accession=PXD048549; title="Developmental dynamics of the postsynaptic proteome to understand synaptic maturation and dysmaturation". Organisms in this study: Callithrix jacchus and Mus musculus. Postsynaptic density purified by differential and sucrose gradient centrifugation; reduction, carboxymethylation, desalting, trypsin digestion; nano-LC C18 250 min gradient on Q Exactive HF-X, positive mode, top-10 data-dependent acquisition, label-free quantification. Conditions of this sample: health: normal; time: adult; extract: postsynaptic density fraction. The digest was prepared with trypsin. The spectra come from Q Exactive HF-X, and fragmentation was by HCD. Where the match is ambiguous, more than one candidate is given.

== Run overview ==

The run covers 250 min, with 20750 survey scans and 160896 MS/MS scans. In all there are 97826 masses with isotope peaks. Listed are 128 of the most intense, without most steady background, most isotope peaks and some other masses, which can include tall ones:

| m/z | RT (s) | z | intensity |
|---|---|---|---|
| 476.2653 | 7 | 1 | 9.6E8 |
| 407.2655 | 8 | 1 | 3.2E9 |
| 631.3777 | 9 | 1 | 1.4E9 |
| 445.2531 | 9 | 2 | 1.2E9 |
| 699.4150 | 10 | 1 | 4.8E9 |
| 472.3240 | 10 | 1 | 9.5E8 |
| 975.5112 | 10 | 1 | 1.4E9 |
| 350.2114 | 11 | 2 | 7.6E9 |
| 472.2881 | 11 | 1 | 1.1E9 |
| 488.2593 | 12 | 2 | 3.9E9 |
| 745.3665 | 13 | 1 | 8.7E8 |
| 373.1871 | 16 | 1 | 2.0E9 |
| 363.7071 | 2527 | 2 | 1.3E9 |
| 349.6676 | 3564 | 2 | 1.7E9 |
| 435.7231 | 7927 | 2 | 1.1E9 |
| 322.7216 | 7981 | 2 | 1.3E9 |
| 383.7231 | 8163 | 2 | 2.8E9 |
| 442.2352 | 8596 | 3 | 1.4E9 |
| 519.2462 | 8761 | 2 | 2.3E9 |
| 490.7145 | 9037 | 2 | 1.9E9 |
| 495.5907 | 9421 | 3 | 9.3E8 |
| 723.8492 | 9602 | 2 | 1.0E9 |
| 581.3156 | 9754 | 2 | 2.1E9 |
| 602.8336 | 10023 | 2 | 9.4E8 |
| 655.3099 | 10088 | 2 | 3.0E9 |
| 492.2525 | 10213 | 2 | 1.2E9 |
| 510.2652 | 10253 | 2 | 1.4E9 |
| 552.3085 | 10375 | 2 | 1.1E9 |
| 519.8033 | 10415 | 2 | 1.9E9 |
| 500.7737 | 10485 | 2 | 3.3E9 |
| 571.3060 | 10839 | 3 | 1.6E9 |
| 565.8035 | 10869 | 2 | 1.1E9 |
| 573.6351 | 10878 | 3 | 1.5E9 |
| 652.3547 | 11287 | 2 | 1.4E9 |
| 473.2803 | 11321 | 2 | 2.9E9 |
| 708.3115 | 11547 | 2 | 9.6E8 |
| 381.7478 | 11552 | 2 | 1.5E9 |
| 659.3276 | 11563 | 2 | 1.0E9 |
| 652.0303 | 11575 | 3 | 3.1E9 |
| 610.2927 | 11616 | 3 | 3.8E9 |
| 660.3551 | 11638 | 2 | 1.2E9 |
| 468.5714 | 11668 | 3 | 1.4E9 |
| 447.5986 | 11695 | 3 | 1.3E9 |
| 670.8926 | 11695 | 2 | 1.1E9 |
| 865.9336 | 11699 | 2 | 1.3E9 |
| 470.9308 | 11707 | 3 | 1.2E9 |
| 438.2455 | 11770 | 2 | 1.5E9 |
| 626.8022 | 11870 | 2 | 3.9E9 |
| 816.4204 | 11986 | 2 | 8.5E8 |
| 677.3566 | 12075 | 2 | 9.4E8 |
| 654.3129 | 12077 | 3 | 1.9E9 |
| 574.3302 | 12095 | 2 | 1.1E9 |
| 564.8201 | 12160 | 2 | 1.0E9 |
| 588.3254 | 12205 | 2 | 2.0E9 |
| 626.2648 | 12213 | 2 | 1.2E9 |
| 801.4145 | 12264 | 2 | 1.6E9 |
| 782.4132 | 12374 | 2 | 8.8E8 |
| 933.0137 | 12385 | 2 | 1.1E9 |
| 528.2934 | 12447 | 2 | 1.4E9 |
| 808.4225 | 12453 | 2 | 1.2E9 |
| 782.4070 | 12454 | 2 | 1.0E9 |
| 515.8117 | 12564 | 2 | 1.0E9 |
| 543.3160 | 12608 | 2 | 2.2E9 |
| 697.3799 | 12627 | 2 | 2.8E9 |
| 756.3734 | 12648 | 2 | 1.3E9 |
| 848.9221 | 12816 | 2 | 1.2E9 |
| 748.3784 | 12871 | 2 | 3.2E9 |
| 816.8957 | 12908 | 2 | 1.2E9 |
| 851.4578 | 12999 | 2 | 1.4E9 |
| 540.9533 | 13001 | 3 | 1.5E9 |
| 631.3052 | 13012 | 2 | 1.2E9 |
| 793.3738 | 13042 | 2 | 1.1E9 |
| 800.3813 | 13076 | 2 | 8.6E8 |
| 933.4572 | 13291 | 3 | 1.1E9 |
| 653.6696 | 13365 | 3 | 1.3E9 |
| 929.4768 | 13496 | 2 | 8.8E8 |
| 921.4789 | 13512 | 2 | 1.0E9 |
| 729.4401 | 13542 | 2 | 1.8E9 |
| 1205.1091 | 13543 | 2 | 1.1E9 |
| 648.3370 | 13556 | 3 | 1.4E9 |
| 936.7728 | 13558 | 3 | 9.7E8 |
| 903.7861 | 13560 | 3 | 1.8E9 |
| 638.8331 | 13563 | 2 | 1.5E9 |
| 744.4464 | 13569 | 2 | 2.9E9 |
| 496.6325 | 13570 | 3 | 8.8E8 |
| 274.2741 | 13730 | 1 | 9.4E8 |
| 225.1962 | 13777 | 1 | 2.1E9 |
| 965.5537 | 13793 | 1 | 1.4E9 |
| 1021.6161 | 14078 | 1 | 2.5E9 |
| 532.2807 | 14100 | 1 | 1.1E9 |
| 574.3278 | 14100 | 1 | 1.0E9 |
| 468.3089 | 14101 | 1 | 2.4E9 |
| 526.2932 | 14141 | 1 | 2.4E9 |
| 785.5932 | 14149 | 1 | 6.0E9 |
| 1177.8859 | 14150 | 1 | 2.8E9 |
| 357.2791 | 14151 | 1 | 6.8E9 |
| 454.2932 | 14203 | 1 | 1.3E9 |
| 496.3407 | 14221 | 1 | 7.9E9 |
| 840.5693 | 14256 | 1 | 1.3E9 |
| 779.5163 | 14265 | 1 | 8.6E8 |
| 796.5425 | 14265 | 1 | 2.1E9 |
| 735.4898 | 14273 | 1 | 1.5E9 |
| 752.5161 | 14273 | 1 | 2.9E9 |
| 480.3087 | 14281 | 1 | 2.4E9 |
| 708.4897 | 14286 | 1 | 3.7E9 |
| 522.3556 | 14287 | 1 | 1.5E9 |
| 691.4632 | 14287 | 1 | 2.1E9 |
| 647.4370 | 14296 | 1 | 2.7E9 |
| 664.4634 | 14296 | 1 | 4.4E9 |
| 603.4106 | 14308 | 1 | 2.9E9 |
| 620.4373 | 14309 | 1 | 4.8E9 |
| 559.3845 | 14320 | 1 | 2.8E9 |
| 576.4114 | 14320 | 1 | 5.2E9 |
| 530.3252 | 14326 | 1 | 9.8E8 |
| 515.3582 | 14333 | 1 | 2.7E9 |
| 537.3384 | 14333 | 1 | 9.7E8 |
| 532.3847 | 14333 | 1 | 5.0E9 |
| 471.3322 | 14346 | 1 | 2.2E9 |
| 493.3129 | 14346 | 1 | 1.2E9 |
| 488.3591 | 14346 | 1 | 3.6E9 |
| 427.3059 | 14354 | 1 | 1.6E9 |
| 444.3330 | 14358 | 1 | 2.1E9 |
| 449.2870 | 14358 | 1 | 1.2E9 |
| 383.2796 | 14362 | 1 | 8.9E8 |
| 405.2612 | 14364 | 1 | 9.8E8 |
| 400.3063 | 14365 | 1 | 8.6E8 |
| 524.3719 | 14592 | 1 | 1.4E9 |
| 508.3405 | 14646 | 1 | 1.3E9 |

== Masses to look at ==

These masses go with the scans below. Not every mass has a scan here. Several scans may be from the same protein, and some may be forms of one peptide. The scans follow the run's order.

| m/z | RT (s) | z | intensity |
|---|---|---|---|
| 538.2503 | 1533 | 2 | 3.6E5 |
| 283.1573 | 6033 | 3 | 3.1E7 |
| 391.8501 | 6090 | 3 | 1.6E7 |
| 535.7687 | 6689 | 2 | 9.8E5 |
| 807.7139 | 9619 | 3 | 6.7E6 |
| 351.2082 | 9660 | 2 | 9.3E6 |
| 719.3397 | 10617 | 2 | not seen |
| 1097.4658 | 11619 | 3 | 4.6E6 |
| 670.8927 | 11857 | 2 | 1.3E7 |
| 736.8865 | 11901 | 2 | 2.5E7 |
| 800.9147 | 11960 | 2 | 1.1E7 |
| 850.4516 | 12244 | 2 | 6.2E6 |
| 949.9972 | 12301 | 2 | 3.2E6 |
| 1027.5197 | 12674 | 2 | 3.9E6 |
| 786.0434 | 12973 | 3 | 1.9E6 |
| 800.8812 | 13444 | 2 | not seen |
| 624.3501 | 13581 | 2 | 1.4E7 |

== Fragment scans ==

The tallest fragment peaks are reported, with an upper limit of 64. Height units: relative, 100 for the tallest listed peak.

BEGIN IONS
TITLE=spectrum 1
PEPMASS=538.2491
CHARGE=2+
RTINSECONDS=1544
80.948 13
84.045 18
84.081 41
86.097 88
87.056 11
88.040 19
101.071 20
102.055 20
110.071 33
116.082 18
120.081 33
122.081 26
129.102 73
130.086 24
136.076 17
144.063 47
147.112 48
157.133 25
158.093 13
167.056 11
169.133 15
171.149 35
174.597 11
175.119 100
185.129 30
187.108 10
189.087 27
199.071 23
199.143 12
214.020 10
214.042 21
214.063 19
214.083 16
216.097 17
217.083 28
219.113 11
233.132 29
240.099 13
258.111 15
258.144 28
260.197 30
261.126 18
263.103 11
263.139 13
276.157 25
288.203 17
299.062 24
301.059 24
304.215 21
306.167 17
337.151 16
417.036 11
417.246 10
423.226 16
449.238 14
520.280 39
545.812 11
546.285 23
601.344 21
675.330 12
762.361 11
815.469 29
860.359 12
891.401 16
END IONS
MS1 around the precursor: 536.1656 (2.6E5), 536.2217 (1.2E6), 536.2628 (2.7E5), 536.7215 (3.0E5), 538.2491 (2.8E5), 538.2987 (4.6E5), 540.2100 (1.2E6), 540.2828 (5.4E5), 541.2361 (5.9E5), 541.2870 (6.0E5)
What each peak is: none
Plausible peptides: unidentified

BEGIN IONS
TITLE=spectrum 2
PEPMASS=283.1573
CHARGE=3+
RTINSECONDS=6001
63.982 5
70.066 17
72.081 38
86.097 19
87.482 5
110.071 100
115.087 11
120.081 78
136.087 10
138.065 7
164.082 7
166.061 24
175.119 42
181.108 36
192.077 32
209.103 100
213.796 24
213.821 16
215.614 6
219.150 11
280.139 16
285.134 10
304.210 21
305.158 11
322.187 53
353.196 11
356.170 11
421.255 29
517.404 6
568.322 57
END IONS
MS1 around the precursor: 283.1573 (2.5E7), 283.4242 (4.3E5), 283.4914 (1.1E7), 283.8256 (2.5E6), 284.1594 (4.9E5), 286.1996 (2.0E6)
What each peak is: 72.081: Imm-V | 110.071: Imm-H | 115.087: a2 | 120.081: Imm-F | 175.119: y1 | 181.108: int AH-CO | 209.103: int AH | 280.139: b3 | 285.134: int HF | 305.158: y2-NH3 | 322.187: y2 | 353.196: y5++ | 356.170: int AHF | 421.255: y3 | 568.322: y4
Plausible peptides: {"AAHFVFR": "99%"}
From: Neural cell adhesion molecule 1 (NCAM1, U3FX68)

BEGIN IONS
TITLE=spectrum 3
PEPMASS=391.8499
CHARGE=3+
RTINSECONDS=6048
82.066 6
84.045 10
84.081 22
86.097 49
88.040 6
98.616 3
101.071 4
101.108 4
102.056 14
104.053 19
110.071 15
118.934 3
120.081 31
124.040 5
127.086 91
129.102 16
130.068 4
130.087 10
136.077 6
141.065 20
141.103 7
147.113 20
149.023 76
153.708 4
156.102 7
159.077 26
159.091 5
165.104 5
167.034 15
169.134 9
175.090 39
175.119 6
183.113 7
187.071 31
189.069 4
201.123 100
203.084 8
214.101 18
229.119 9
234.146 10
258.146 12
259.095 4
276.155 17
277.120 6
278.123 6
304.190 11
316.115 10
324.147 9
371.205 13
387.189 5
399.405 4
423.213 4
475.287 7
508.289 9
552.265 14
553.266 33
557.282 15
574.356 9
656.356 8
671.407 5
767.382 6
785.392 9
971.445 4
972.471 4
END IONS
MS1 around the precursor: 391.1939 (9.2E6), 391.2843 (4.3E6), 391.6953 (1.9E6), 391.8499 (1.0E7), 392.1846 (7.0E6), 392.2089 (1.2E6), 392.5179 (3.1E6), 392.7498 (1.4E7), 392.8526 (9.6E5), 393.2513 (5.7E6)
What each peak is: 84.045: Imm-E-H2O | 84.081: Imm-K-NH3 | 101.108: Imm-K | 102.056: Imm-E | 104.053: Imm-M | 110.071: Imm-H | 129.102: y1-H2O | 130.087: y1-NH3 | 147.113: y1 | 159.091: Imm-W | 175.090: a2 | 203.084: b2 | 234.146: y2 | 371.205: y3 | 557.282: y4 | 656.356: y5 | 767.382: y6-H2O | 785.392: y6 | 971.445: y8
Plausible peptides: {"AMGEEVWHSK": "99%"}
From: Neural cell adhesion molecule 1 (NCAM1, U3FX68)

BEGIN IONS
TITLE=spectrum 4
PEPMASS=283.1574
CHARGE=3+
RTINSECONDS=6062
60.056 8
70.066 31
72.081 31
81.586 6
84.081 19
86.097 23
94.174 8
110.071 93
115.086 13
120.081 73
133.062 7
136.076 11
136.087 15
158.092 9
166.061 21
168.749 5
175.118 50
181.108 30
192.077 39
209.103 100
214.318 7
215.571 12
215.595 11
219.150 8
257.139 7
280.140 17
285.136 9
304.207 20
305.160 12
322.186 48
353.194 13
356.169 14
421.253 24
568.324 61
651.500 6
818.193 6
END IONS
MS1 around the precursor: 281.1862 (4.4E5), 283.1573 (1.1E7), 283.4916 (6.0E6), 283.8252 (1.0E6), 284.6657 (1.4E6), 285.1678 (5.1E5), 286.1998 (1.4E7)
The same precursor as scan 2. Shared peaks include scan 2's b3, y1, y2, y3, y4 and y5++.
What each peak is: 72.081: Imm-V | 110.071: Imm-H | 115.086: a2 | 120.081: Imm-F | 158.092: y1-NH3 | 175.118: y1 | 181.108: int AH-CO | 209.103: int AH | 257.139: int HF-CO | 280.140: b3 | 285.136: int HF | 305.160: y2-NH3 | 322.186: y2 | 353.194: y5++ | 356.169: int AHF | 421.253: y3 | 568.324: y4
Plausible peptides: {"AAHFVFR": "99%"}
From: Neural cell adhesion molecule 1 (NCAM1, U3FX68)

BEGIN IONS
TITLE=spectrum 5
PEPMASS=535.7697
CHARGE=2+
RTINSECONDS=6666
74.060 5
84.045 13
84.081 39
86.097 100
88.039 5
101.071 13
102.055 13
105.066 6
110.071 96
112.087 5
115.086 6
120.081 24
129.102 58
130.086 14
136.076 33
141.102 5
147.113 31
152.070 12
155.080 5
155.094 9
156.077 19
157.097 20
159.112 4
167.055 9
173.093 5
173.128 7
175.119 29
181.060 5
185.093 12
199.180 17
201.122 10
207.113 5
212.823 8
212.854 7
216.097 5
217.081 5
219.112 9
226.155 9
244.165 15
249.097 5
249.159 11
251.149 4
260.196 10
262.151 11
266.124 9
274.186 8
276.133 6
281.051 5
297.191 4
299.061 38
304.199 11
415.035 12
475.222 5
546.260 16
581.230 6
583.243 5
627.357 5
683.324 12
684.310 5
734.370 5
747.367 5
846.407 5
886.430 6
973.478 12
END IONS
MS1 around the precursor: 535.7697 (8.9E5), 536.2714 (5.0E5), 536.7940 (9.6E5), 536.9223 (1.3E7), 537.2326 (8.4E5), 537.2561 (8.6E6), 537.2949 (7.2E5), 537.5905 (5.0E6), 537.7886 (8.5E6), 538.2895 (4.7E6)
What each peak is: 84.081: Imm-K-NH3 | 86.097: Imm-L/I | 88.039: Imm-D | 110.071: Imm-H | 129.102: y1-H2O | 130.086: y1-NH3 | 147.113: y1 | 157.097: a2 | 185.093: b2 | 260.196: y2 | 581.230: b6 | 627.357: y5 | 886.430: y8 | 973.478: y9
Plausible peptides: {"PSGSDHVMLK": "80%"}
From: Neural cell adhesion molecule 1 (NCAM1, U3FX68), if the peptide is right

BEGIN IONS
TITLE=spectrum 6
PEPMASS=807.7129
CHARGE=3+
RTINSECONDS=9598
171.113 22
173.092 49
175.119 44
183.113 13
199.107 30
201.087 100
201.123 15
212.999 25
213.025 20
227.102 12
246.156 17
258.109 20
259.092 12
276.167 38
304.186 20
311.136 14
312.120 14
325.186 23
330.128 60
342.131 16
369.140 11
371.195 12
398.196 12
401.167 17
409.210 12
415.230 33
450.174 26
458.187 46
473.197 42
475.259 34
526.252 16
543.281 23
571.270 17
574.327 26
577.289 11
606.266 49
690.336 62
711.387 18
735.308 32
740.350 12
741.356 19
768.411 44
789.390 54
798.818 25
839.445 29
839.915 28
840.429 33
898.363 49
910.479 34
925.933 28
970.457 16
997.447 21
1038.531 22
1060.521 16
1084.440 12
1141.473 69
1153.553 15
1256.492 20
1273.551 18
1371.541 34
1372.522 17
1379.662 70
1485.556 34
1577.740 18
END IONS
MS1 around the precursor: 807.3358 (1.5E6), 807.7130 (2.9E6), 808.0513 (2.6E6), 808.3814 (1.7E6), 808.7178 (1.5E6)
What each peak is: 171.113: int GI | 173.092: a2 | 175.119: y1 | 183.113: int VT-H2O | 199.107: int TP | 201.087: b2 | 201.123: int VT | 227.102: int PE | 246.156: y2 | 258.109: int EAG | 259.092: int EE | 312.120: b3-H2O | 330.128: b3 | 342.131: int PED | 371.195: int EAGI | 401.167: b4 | 458.187: b5 | 475.259: y4 | 571.270: b6 | 574.327: y5 | 577.289: y11++ | 690.336: y13++ | 711.387: y6 | 768.411: y7 | 789.390: y15++ | 839.445: y8 | 839.915: y16++ | 910.479: y9 | 925.933: y18++ | 1038.531: y10 | 1153.553: y11 | 1379.662: y13 | 1577.740: y15
Plausible peptides: {"AEEAGIGDTPTPEDQAAGHVTQAR": "99%"}
From: Microtubule-associated protein (MAPT, F6UXK3)

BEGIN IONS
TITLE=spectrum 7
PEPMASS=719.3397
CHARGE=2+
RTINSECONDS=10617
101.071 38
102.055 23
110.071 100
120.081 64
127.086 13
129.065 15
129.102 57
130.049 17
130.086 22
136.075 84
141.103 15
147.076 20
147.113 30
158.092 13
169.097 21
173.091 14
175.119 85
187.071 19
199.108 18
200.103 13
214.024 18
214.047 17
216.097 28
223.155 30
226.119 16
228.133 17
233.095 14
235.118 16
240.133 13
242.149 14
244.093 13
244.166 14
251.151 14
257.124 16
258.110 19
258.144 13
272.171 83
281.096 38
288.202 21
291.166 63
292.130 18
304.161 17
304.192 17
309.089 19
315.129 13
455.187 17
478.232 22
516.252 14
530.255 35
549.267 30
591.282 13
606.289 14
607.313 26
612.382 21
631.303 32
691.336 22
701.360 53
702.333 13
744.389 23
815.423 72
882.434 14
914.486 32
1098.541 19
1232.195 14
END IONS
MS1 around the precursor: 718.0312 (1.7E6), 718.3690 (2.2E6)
What each peak is: 101.071: Imm-Q | 102.055: Imm-E | 120.081: Imm-F | 158.092: y1-NH3 | 175.119: y1 | 281.096: a2 | 304.161: y2 | 309.089: b2 | 530.255: y4 | 631.303: y5 | 744.389: y6 | 815.423: y7 | 914.486: y8
Plausible peptides: {"FC[Carboxymethyl]SQVALTPEER": "99%"}
From: VPS9 domain-containing protein 1 (Vps9d1, Q8C190, Mus musculus)

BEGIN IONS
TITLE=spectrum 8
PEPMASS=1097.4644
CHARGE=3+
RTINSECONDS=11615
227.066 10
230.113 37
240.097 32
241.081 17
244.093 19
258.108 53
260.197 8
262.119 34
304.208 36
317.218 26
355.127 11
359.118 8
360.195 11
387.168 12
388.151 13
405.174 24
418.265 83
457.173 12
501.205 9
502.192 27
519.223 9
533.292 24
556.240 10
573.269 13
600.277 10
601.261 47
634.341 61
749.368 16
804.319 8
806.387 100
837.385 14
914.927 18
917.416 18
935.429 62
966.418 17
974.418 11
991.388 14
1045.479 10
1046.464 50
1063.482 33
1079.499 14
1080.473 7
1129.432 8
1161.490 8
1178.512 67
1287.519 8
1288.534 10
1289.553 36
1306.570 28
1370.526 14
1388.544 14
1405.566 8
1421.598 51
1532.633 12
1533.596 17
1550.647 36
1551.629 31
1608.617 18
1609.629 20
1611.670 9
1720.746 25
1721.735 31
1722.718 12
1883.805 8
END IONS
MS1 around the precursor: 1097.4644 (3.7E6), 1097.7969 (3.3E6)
What each peak is: 230.113: a2 | 240.097: b2-H2O | 241.081: b2-NH3 | 244.093: int DQ | 258.108: b2 | 260.197: y2 | 262.119: int FN | 317.218: y3 | 359.118: int DQD | 387.168: b3-H2O | 388.151: b3-NH3 | 405.174: b3 | 418.265: y4 | 501.205: b4-H2O | 502.192: b4-NH3 | 519.223: b4 | 533.292: y5 | 600.277: b5-H2O | 601.261: b5-NH3 | 634.341: y6 | 749.368: y7 | 804.319: b14-H2O++ | 806.387: y8 | 917.416: y9-H2O | 935.429: y9 | 991.388: b8-H2O | 1045.479: y10-H2O | 1046.464: y10-NH3 | 1063.482: y10 | 1129.432: b9-NH3 | 1161.490: y11-NH3 | 1178.512: y11 | 1289.553: y12-NH3 | 1306.570: y12 | 1388.544: b12-NH3 | 1405.566: b12 | 1421.598: y13 | 1532.633: y14-H2O | 1550.647: y14 | 1608.617: b14-NH3 | 1609.629: b14-NH3 M+1 | 1720.746: y16 | 1721.735: y16 M+1 | 1883.805: y17
Plausible peptides: {"QEFNVM[Oxidation]EDHTGTYGLEDQDQEGDTDTGLK picked at isotope +2": "99%"}
From: Microtubule-associated protein (MAPT, F6UXK3)

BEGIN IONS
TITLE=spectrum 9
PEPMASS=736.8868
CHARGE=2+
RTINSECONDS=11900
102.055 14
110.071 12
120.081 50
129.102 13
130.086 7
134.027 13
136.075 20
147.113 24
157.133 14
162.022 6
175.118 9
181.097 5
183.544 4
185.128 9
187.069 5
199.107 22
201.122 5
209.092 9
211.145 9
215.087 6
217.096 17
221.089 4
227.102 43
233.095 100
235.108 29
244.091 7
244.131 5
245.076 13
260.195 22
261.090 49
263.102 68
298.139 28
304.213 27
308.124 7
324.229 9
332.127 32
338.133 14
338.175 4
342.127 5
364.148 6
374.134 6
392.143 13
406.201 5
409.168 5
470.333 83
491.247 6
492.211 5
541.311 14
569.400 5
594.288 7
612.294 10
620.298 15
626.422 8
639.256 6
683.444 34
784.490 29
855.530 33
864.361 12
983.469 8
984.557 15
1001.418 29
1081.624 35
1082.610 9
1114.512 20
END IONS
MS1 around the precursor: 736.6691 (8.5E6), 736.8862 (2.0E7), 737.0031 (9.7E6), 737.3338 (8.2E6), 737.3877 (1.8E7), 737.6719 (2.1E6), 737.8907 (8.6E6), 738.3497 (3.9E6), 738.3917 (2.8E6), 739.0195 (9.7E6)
What each peak is: 102.055: Imm-E | 120.081: Imm-F | 129.102: y1-H2O | 130.086: y1-NH3 | 147.113: y1 | 199.107: int EP-CO | 209.092: int EP-H2O | 211.145: int PI | 227.102: int EP | 235.108: a2 | 245.076: int DE | 260.195: y2 | 263.102: b2 | 298.139: int PEA | 324.229: int PIL | 342.127: int DEP | 364.148: a3 | 374.134: b3-H2O | 392.143: b3 | 470.333: y4 | 541.311: y11++ | 569.400: y5 | 626.422: y6 | 683.444: y7 | 784.490: y8 | 855.530: y9 | 984.557: y10 | 1081.624: y11
Plausible peptides: {"FDEPEATGGVPILK": "99%"}
From: Neural cell adhesion molecule 1 (NCAM1, U3FX68)

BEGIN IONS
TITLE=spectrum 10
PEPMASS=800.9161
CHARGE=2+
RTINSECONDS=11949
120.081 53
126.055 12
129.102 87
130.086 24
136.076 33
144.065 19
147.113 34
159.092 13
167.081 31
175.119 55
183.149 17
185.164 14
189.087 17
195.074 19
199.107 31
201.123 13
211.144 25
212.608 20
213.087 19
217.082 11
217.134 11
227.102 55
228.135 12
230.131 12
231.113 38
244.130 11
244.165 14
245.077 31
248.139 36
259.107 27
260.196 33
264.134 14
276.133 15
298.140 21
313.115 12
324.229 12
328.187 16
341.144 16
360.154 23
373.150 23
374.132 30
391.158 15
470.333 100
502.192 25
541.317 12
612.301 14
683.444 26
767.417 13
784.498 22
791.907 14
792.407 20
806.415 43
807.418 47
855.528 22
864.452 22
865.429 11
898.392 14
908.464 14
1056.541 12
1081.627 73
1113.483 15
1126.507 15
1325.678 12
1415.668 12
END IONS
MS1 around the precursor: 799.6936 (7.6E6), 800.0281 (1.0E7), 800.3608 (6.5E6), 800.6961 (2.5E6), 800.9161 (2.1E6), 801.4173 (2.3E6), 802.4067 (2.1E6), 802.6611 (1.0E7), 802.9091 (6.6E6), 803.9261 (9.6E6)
Compared with scan 9, this peptide measures about 128.06 Da heavier. The peaks in common include that scan's y1, y2, y4, y7, y8, y9, y11 and y11++. Shifted by that mass: scan 9's b2 to 391.158 (b3 here).
What each peak is: 120.081: Imm-F | 129.102: y1-H2O | 130.086: y1-NH3 | 147.113: y1 | 248.139: a2 | 259.107: b2-NH3 | 260.196: y2 | 276.133: b2 | 298.140: int PEA | 324.229: int PIL | 373.150: b3-H2O | 374.132: b3-NH3 | 391.158: b3 | 470.333: y4 | 502.192: b4-H2O | 541.317: y11++ | 683.444: y7 | 784.498: y8 | 791.907: p-H2O++ | 792.407: p-NH3++ | 855.528: y9 | 1081.627: y11 | 1113.483: b11-H2O | 1325.678: y13
Plausible peptides: {"QFDEPEATGGVPILK": "99%"}
From: Neural cell adhesion molecule 1 (NCAM1, U3FX68)

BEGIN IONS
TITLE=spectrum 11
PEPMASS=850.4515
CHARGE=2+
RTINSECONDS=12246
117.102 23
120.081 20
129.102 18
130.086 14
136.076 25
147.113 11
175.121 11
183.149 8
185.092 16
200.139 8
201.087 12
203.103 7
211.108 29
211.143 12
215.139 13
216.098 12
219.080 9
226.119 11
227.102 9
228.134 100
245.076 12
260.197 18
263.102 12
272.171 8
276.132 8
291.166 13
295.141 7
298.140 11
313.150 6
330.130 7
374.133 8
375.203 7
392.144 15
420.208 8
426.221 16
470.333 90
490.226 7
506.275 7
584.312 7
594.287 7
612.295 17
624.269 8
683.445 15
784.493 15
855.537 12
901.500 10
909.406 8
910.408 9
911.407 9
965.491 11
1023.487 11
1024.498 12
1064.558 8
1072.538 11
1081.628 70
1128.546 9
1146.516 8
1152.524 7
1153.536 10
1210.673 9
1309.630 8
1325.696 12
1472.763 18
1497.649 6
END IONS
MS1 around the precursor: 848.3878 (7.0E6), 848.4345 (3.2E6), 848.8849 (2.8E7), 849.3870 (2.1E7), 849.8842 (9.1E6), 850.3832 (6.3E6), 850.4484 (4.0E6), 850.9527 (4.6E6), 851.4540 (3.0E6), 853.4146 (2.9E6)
Compared with scan 10, the neutral mass is about 99.07 Da heavier. Recurring here: scan 10's y1, y2, y4, y7, y8, y9, y11 and y13. Moved by the same mass: scan 10's b2 to 375.203 (b3 here), b3 to 490.226 (b4 here).
What each peak is: 120.081: Imm-F | 129.102: y1-H2O | 130.086: y1-NH3 | 147.113: y1 | 183.149: int PI-CO | 200.139: a2 | 201.087: int EA | 211.108: b2-NH3 | 211.143: int PI | 216.098: int TGG | 227.102: int EP | 228.134: b2 | 245.076: int DE | 260.197: y2 | 263.102: int FD | 276.132: int QF | 298.140: int PEA | 374.133: int FDE-H2O | 375.203: b3 | 392.144: int FDE | 470.333: y4 | 490.226: b4 | 683.445: y7 | 784.493: y8 | 855.537: y9 | 1081.628: y11 | 1210.673: y12 | 1325.696: y13 | 1472.763: y14
Plausible peptides: {"VQFDEPEATGGVPILK": "99%"}
From: Neural cell adhesion molecule 1 (NCAM1, U3FX68)

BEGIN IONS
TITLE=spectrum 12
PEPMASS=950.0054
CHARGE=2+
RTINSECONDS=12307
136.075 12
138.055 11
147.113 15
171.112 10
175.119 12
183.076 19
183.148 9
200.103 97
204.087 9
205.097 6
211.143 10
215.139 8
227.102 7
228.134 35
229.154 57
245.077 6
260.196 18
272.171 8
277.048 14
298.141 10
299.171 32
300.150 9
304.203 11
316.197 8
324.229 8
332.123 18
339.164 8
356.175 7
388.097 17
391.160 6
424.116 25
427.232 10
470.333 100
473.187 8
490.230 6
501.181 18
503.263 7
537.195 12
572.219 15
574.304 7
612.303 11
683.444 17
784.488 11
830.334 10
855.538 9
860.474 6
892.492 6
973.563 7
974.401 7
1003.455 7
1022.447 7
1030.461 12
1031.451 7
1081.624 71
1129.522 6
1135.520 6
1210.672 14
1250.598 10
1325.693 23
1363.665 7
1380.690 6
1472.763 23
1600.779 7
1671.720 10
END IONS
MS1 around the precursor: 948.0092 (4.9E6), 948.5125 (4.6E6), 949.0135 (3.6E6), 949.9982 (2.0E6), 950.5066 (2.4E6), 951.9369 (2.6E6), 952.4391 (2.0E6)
Relative to scan 11, the neutral mass is about 199.11 Da heavier. Shared peaks include scan 11's y2, y4, y7, y8, y11, y12, y13 and y14. Moved by the same mass: that scan's b2 to 427.232 (b4 here).
What each peak is: 147.113: y1 | 183.076: b2-NH3 | 183.148: int PI-CO | 200.103: b2 | 211.143: int PI | 227.102: int EP | 228.134: int QV | 245.077: int DE | 260.196: y2 | 298.141: int PEA | 299.171: b3 | 324.229: int PIL | 391.160: int QFD | 427.232: b4 | 470.333: y4 | 490.230: int VQFD | 503.263: int QVQF | 683.444: y7 | 784.488: y8 | 1081.624: y11 | 1210.672: y12 | 1325.693: y13 | 1472.763: y14
Plausible peptides: {"AQVQFDEPEATGGVPILK": "90%"}
From: Neural cell adhesion molecule 1 (NCAM1, U3FX68)

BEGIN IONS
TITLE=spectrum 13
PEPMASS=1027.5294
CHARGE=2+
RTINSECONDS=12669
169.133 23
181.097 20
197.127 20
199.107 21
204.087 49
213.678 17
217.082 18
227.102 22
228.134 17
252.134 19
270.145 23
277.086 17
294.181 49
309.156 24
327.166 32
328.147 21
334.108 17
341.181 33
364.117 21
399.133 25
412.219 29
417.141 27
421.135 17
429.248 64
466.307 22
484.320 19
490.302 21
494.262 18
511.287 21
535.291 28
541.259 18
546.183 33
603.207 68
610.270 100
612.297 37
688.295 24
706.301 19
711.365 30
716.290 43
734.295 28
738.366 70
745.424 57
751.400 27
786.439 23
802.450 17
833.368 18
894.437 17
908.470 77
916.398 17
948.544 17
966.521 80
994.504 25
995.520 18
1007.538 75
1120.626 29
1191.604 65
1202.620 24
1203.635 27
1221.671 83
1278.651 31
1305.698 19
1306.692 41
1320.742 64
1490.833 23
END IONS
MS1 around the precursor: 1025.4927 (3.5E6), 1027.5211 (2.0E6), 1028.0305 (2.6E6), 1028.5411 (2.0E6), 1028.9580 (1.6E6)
What each peak is: 328.147: int PET | 334.108: int M[Oxidation]EG | 364.117: int SM[Oxidation]E | 417.141: b4-H2O | 421.135: int SM[Oxidation]EG | 546.183: b5-H2O | 603.207: b6-H2O | 610.270: y5 | 706.301: a7 | 716.290: b7-H2O | 734.295: b7 | 738.366: y6 | 833.368: b8 | 908.470: y8 | 916.398: b9-H2O | 995.520: p-CH4SO++ | 1007.538: y9 | 1120.626: y10 | 1221.671: y11 | 1320.742: y12 | 1490.833: y14
Plausible peptides: {"EASM[Oxidation]EGIVTIVGLKPETTY": "90%"}
From: Neural cell adhesion molecule 1 (NCAM1, U3FX68)

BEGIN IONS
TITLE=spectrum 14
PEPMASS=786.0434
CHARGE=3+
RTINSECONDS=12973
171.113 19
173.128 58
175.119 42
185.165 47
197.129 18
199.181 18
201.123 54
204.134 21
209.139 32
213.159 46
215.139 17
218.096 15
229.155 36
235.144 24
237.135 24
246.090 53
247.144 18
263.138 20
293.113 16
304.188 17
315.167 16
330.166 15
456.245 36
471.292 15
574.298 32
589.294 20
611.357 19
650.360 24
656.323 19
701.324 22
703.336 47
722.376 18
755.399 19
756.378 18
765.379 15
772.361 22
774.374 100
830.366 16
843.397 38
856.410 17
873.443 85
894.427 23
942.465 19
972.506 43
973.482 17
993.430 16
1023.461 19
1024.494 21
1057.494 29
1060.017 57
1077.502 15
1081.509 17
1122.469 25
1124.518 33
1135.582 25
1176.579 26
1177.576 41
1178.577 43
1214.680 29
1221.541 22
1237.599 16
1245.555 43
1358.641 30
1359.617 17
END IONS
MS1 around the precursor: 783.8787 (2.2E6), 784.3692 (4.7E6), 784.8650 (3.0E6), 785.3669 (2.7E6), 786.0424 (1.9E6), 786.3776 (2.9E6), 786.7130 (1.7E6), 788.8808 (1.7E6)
What each peak is: 173.128: a2 | 201.123: b2 | 204.134: y2 | 315.167: y3-NH3 | 330.166: b3 | 574.298: y5 | 701.324: b6 | 703.336: y6 | 774.374: y7 | 830.366: b7 | 856.410: y8-NH3 | 873.443: y8 | 972.506: y9 | 993.430: b8 | 1122.469: b9 | 1135.582: y10 | 1221.541: b10
Plausible peptides: {"SLEWNAEYEVYVVAENQQGK": "99%"}
From: Neural cell adhesion molecule 1 (NCAM1, U3FX68)

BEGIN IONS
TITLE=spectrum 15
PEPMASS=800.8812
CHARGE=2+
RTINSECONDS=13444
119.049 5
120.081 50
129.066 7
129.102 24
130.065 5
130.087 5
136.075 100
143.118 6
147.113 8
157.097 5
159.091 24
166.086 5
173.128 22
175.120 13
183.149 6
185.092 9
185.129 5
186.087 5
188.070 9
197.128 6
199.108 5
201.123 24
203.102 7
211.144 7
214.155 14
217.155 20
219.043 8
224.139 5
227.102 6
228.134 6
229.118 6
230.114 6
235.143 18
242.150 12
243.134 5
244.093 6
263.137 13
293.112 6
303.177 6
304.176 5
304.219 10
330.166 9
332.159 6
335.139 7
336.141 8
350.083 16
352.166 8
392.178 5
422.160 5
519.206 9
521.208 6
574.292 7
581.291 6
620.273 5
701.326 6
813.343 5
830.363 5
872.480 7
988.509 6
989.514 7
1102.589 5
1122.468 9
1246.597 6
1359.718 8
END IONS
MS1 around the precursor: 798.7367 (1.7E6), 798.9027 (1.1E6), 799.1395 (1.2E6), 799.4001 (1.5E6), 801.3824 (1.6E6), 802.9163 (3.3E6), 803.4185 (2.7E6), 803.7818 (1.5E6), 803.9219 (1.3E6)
Relative to scan 14, this peptide measures about 755.36 Da lighter. Shared peaks include that scan's b2, b3, b6, b7 and b9.
What each peak is: 136.075: Imm-Y | 159.091: Imm-W | 173.128: a2 | 201.123: b2 | 217.155: y2 | 330.166: b3 | 392.178: int YEV | 701.326: b6 | 813.343: b7-NH3 | 830.363: b7 | 1122.468: b9
Plausible peptides: {"SLEWNAEYEVYVV": "80%"}
From: Neural cell adhesion molecule 1 (NCAM1, U3FX68), if the peptide is right

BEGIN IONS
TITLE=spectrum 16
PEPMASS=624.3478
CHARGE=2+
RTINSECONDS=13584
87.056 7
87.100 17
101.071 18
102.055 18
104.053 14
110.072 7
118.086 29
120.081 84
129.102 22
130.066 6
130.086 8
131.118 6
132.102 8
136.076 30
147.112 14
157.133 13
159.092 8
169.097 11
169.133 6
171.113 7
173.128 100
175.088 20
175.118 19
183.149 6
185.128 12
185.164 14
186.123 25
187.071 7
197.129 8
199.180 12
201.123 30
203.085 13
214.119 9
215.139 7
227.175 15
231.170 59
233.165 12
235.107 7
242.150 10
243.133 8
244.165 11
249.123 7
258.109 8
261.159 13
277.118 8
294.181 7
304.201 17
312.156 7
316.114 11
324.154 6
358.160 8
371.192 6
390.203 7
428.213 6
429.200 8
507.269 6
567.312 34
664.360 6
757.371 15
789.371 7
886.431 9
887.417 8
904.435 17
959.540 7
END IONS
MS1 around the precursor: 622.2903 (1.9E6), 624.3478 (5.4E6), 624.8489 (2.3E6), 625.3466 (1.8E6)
What each peak is: 101.071: Imm-Q | 102.055: Imm-E | 118.086: y1 | 120.081: Imm-F | 171.113: b2 | 231.170: y2 | 390.203: int LEF | 428.213: b4 | 757.371: b7 | 886.431: b8-H2O | 887.417: b8-NH3 | 904.435: b8
Plausible peptides: {"IGQESLEFILV": "99%"}
From: Neural cell adhesion molecule 1 (NCAM1, U3FX68)

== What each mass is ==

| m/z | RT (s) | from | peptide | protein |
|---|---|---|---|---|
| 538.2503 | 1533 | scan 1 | unlabelled | - |
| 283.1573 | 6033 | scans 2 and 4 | AAHFVFR | NCAM1 |
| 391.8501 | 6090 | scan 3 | AMGEEVWHSK | NCAM1 |
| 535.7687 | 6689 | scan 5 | PSGSDHVMLK (uncertain) | NCAM1, if the peptide is right |
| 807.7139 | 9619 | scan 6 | AEEAGIGDTPTPEDQAAGHVTQAR | MAPT |
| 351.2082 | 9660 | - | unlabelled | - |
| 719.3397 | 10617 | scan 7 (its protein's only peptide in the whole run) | FC[Carboxymethyl]SQVALTPEER | Vps9d1 (rests on one peptide) |
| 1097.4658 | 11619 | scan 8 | QEFNVM[Oxidation]EDHTGTYGLEDQDQEGDTDTGLK picked at isotope +2 | MAPT |
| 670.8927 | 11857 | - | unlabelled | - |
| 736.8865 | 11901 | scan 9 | FDEPEATGGVPILK | NCAM1 |
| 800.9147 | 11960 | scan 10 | QFDEPEATGGVPILK | NCAM1 |
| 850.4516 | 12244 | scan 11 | VQFDEPEATGGVPILK | NCAM1 |
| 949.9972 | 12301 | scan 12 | AQVQFDEPEATGGVPILK | NCAM1 |
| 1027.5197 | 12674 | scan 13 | EASM[Oxidation]EGIVTIVGLKPETTY | NCAM1 |
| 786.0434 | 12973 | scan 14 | SLEWNAEYEVYVVAENQQGK | NCAM1 |
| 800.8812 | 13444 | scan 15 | SLEWNAEYEVYVV (uncertain) | NCAM1, if the peptide is right |
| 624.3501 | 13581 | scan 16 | IGQESLEFILV | NCAM1 |

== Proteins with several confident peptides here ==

- Scans 2, 3, 4, 9, 10, 11, 12, 13, 14 and 16: 9 peptides of Neural cell adhesion molecule 1 (NCAM1, U3FX68). These scans cover residues 495-505, 525-542, 549-558, 564-582, 672-691 and 694-700 of its 857 residues. Scans 5 and 15 may belong here too.
- Scans 6 and 8: 2 peptides of Microtubule-associated protein (MAPT, F6UXK3). These scans cover residues 6-34 and 93-116 of its 431 residues.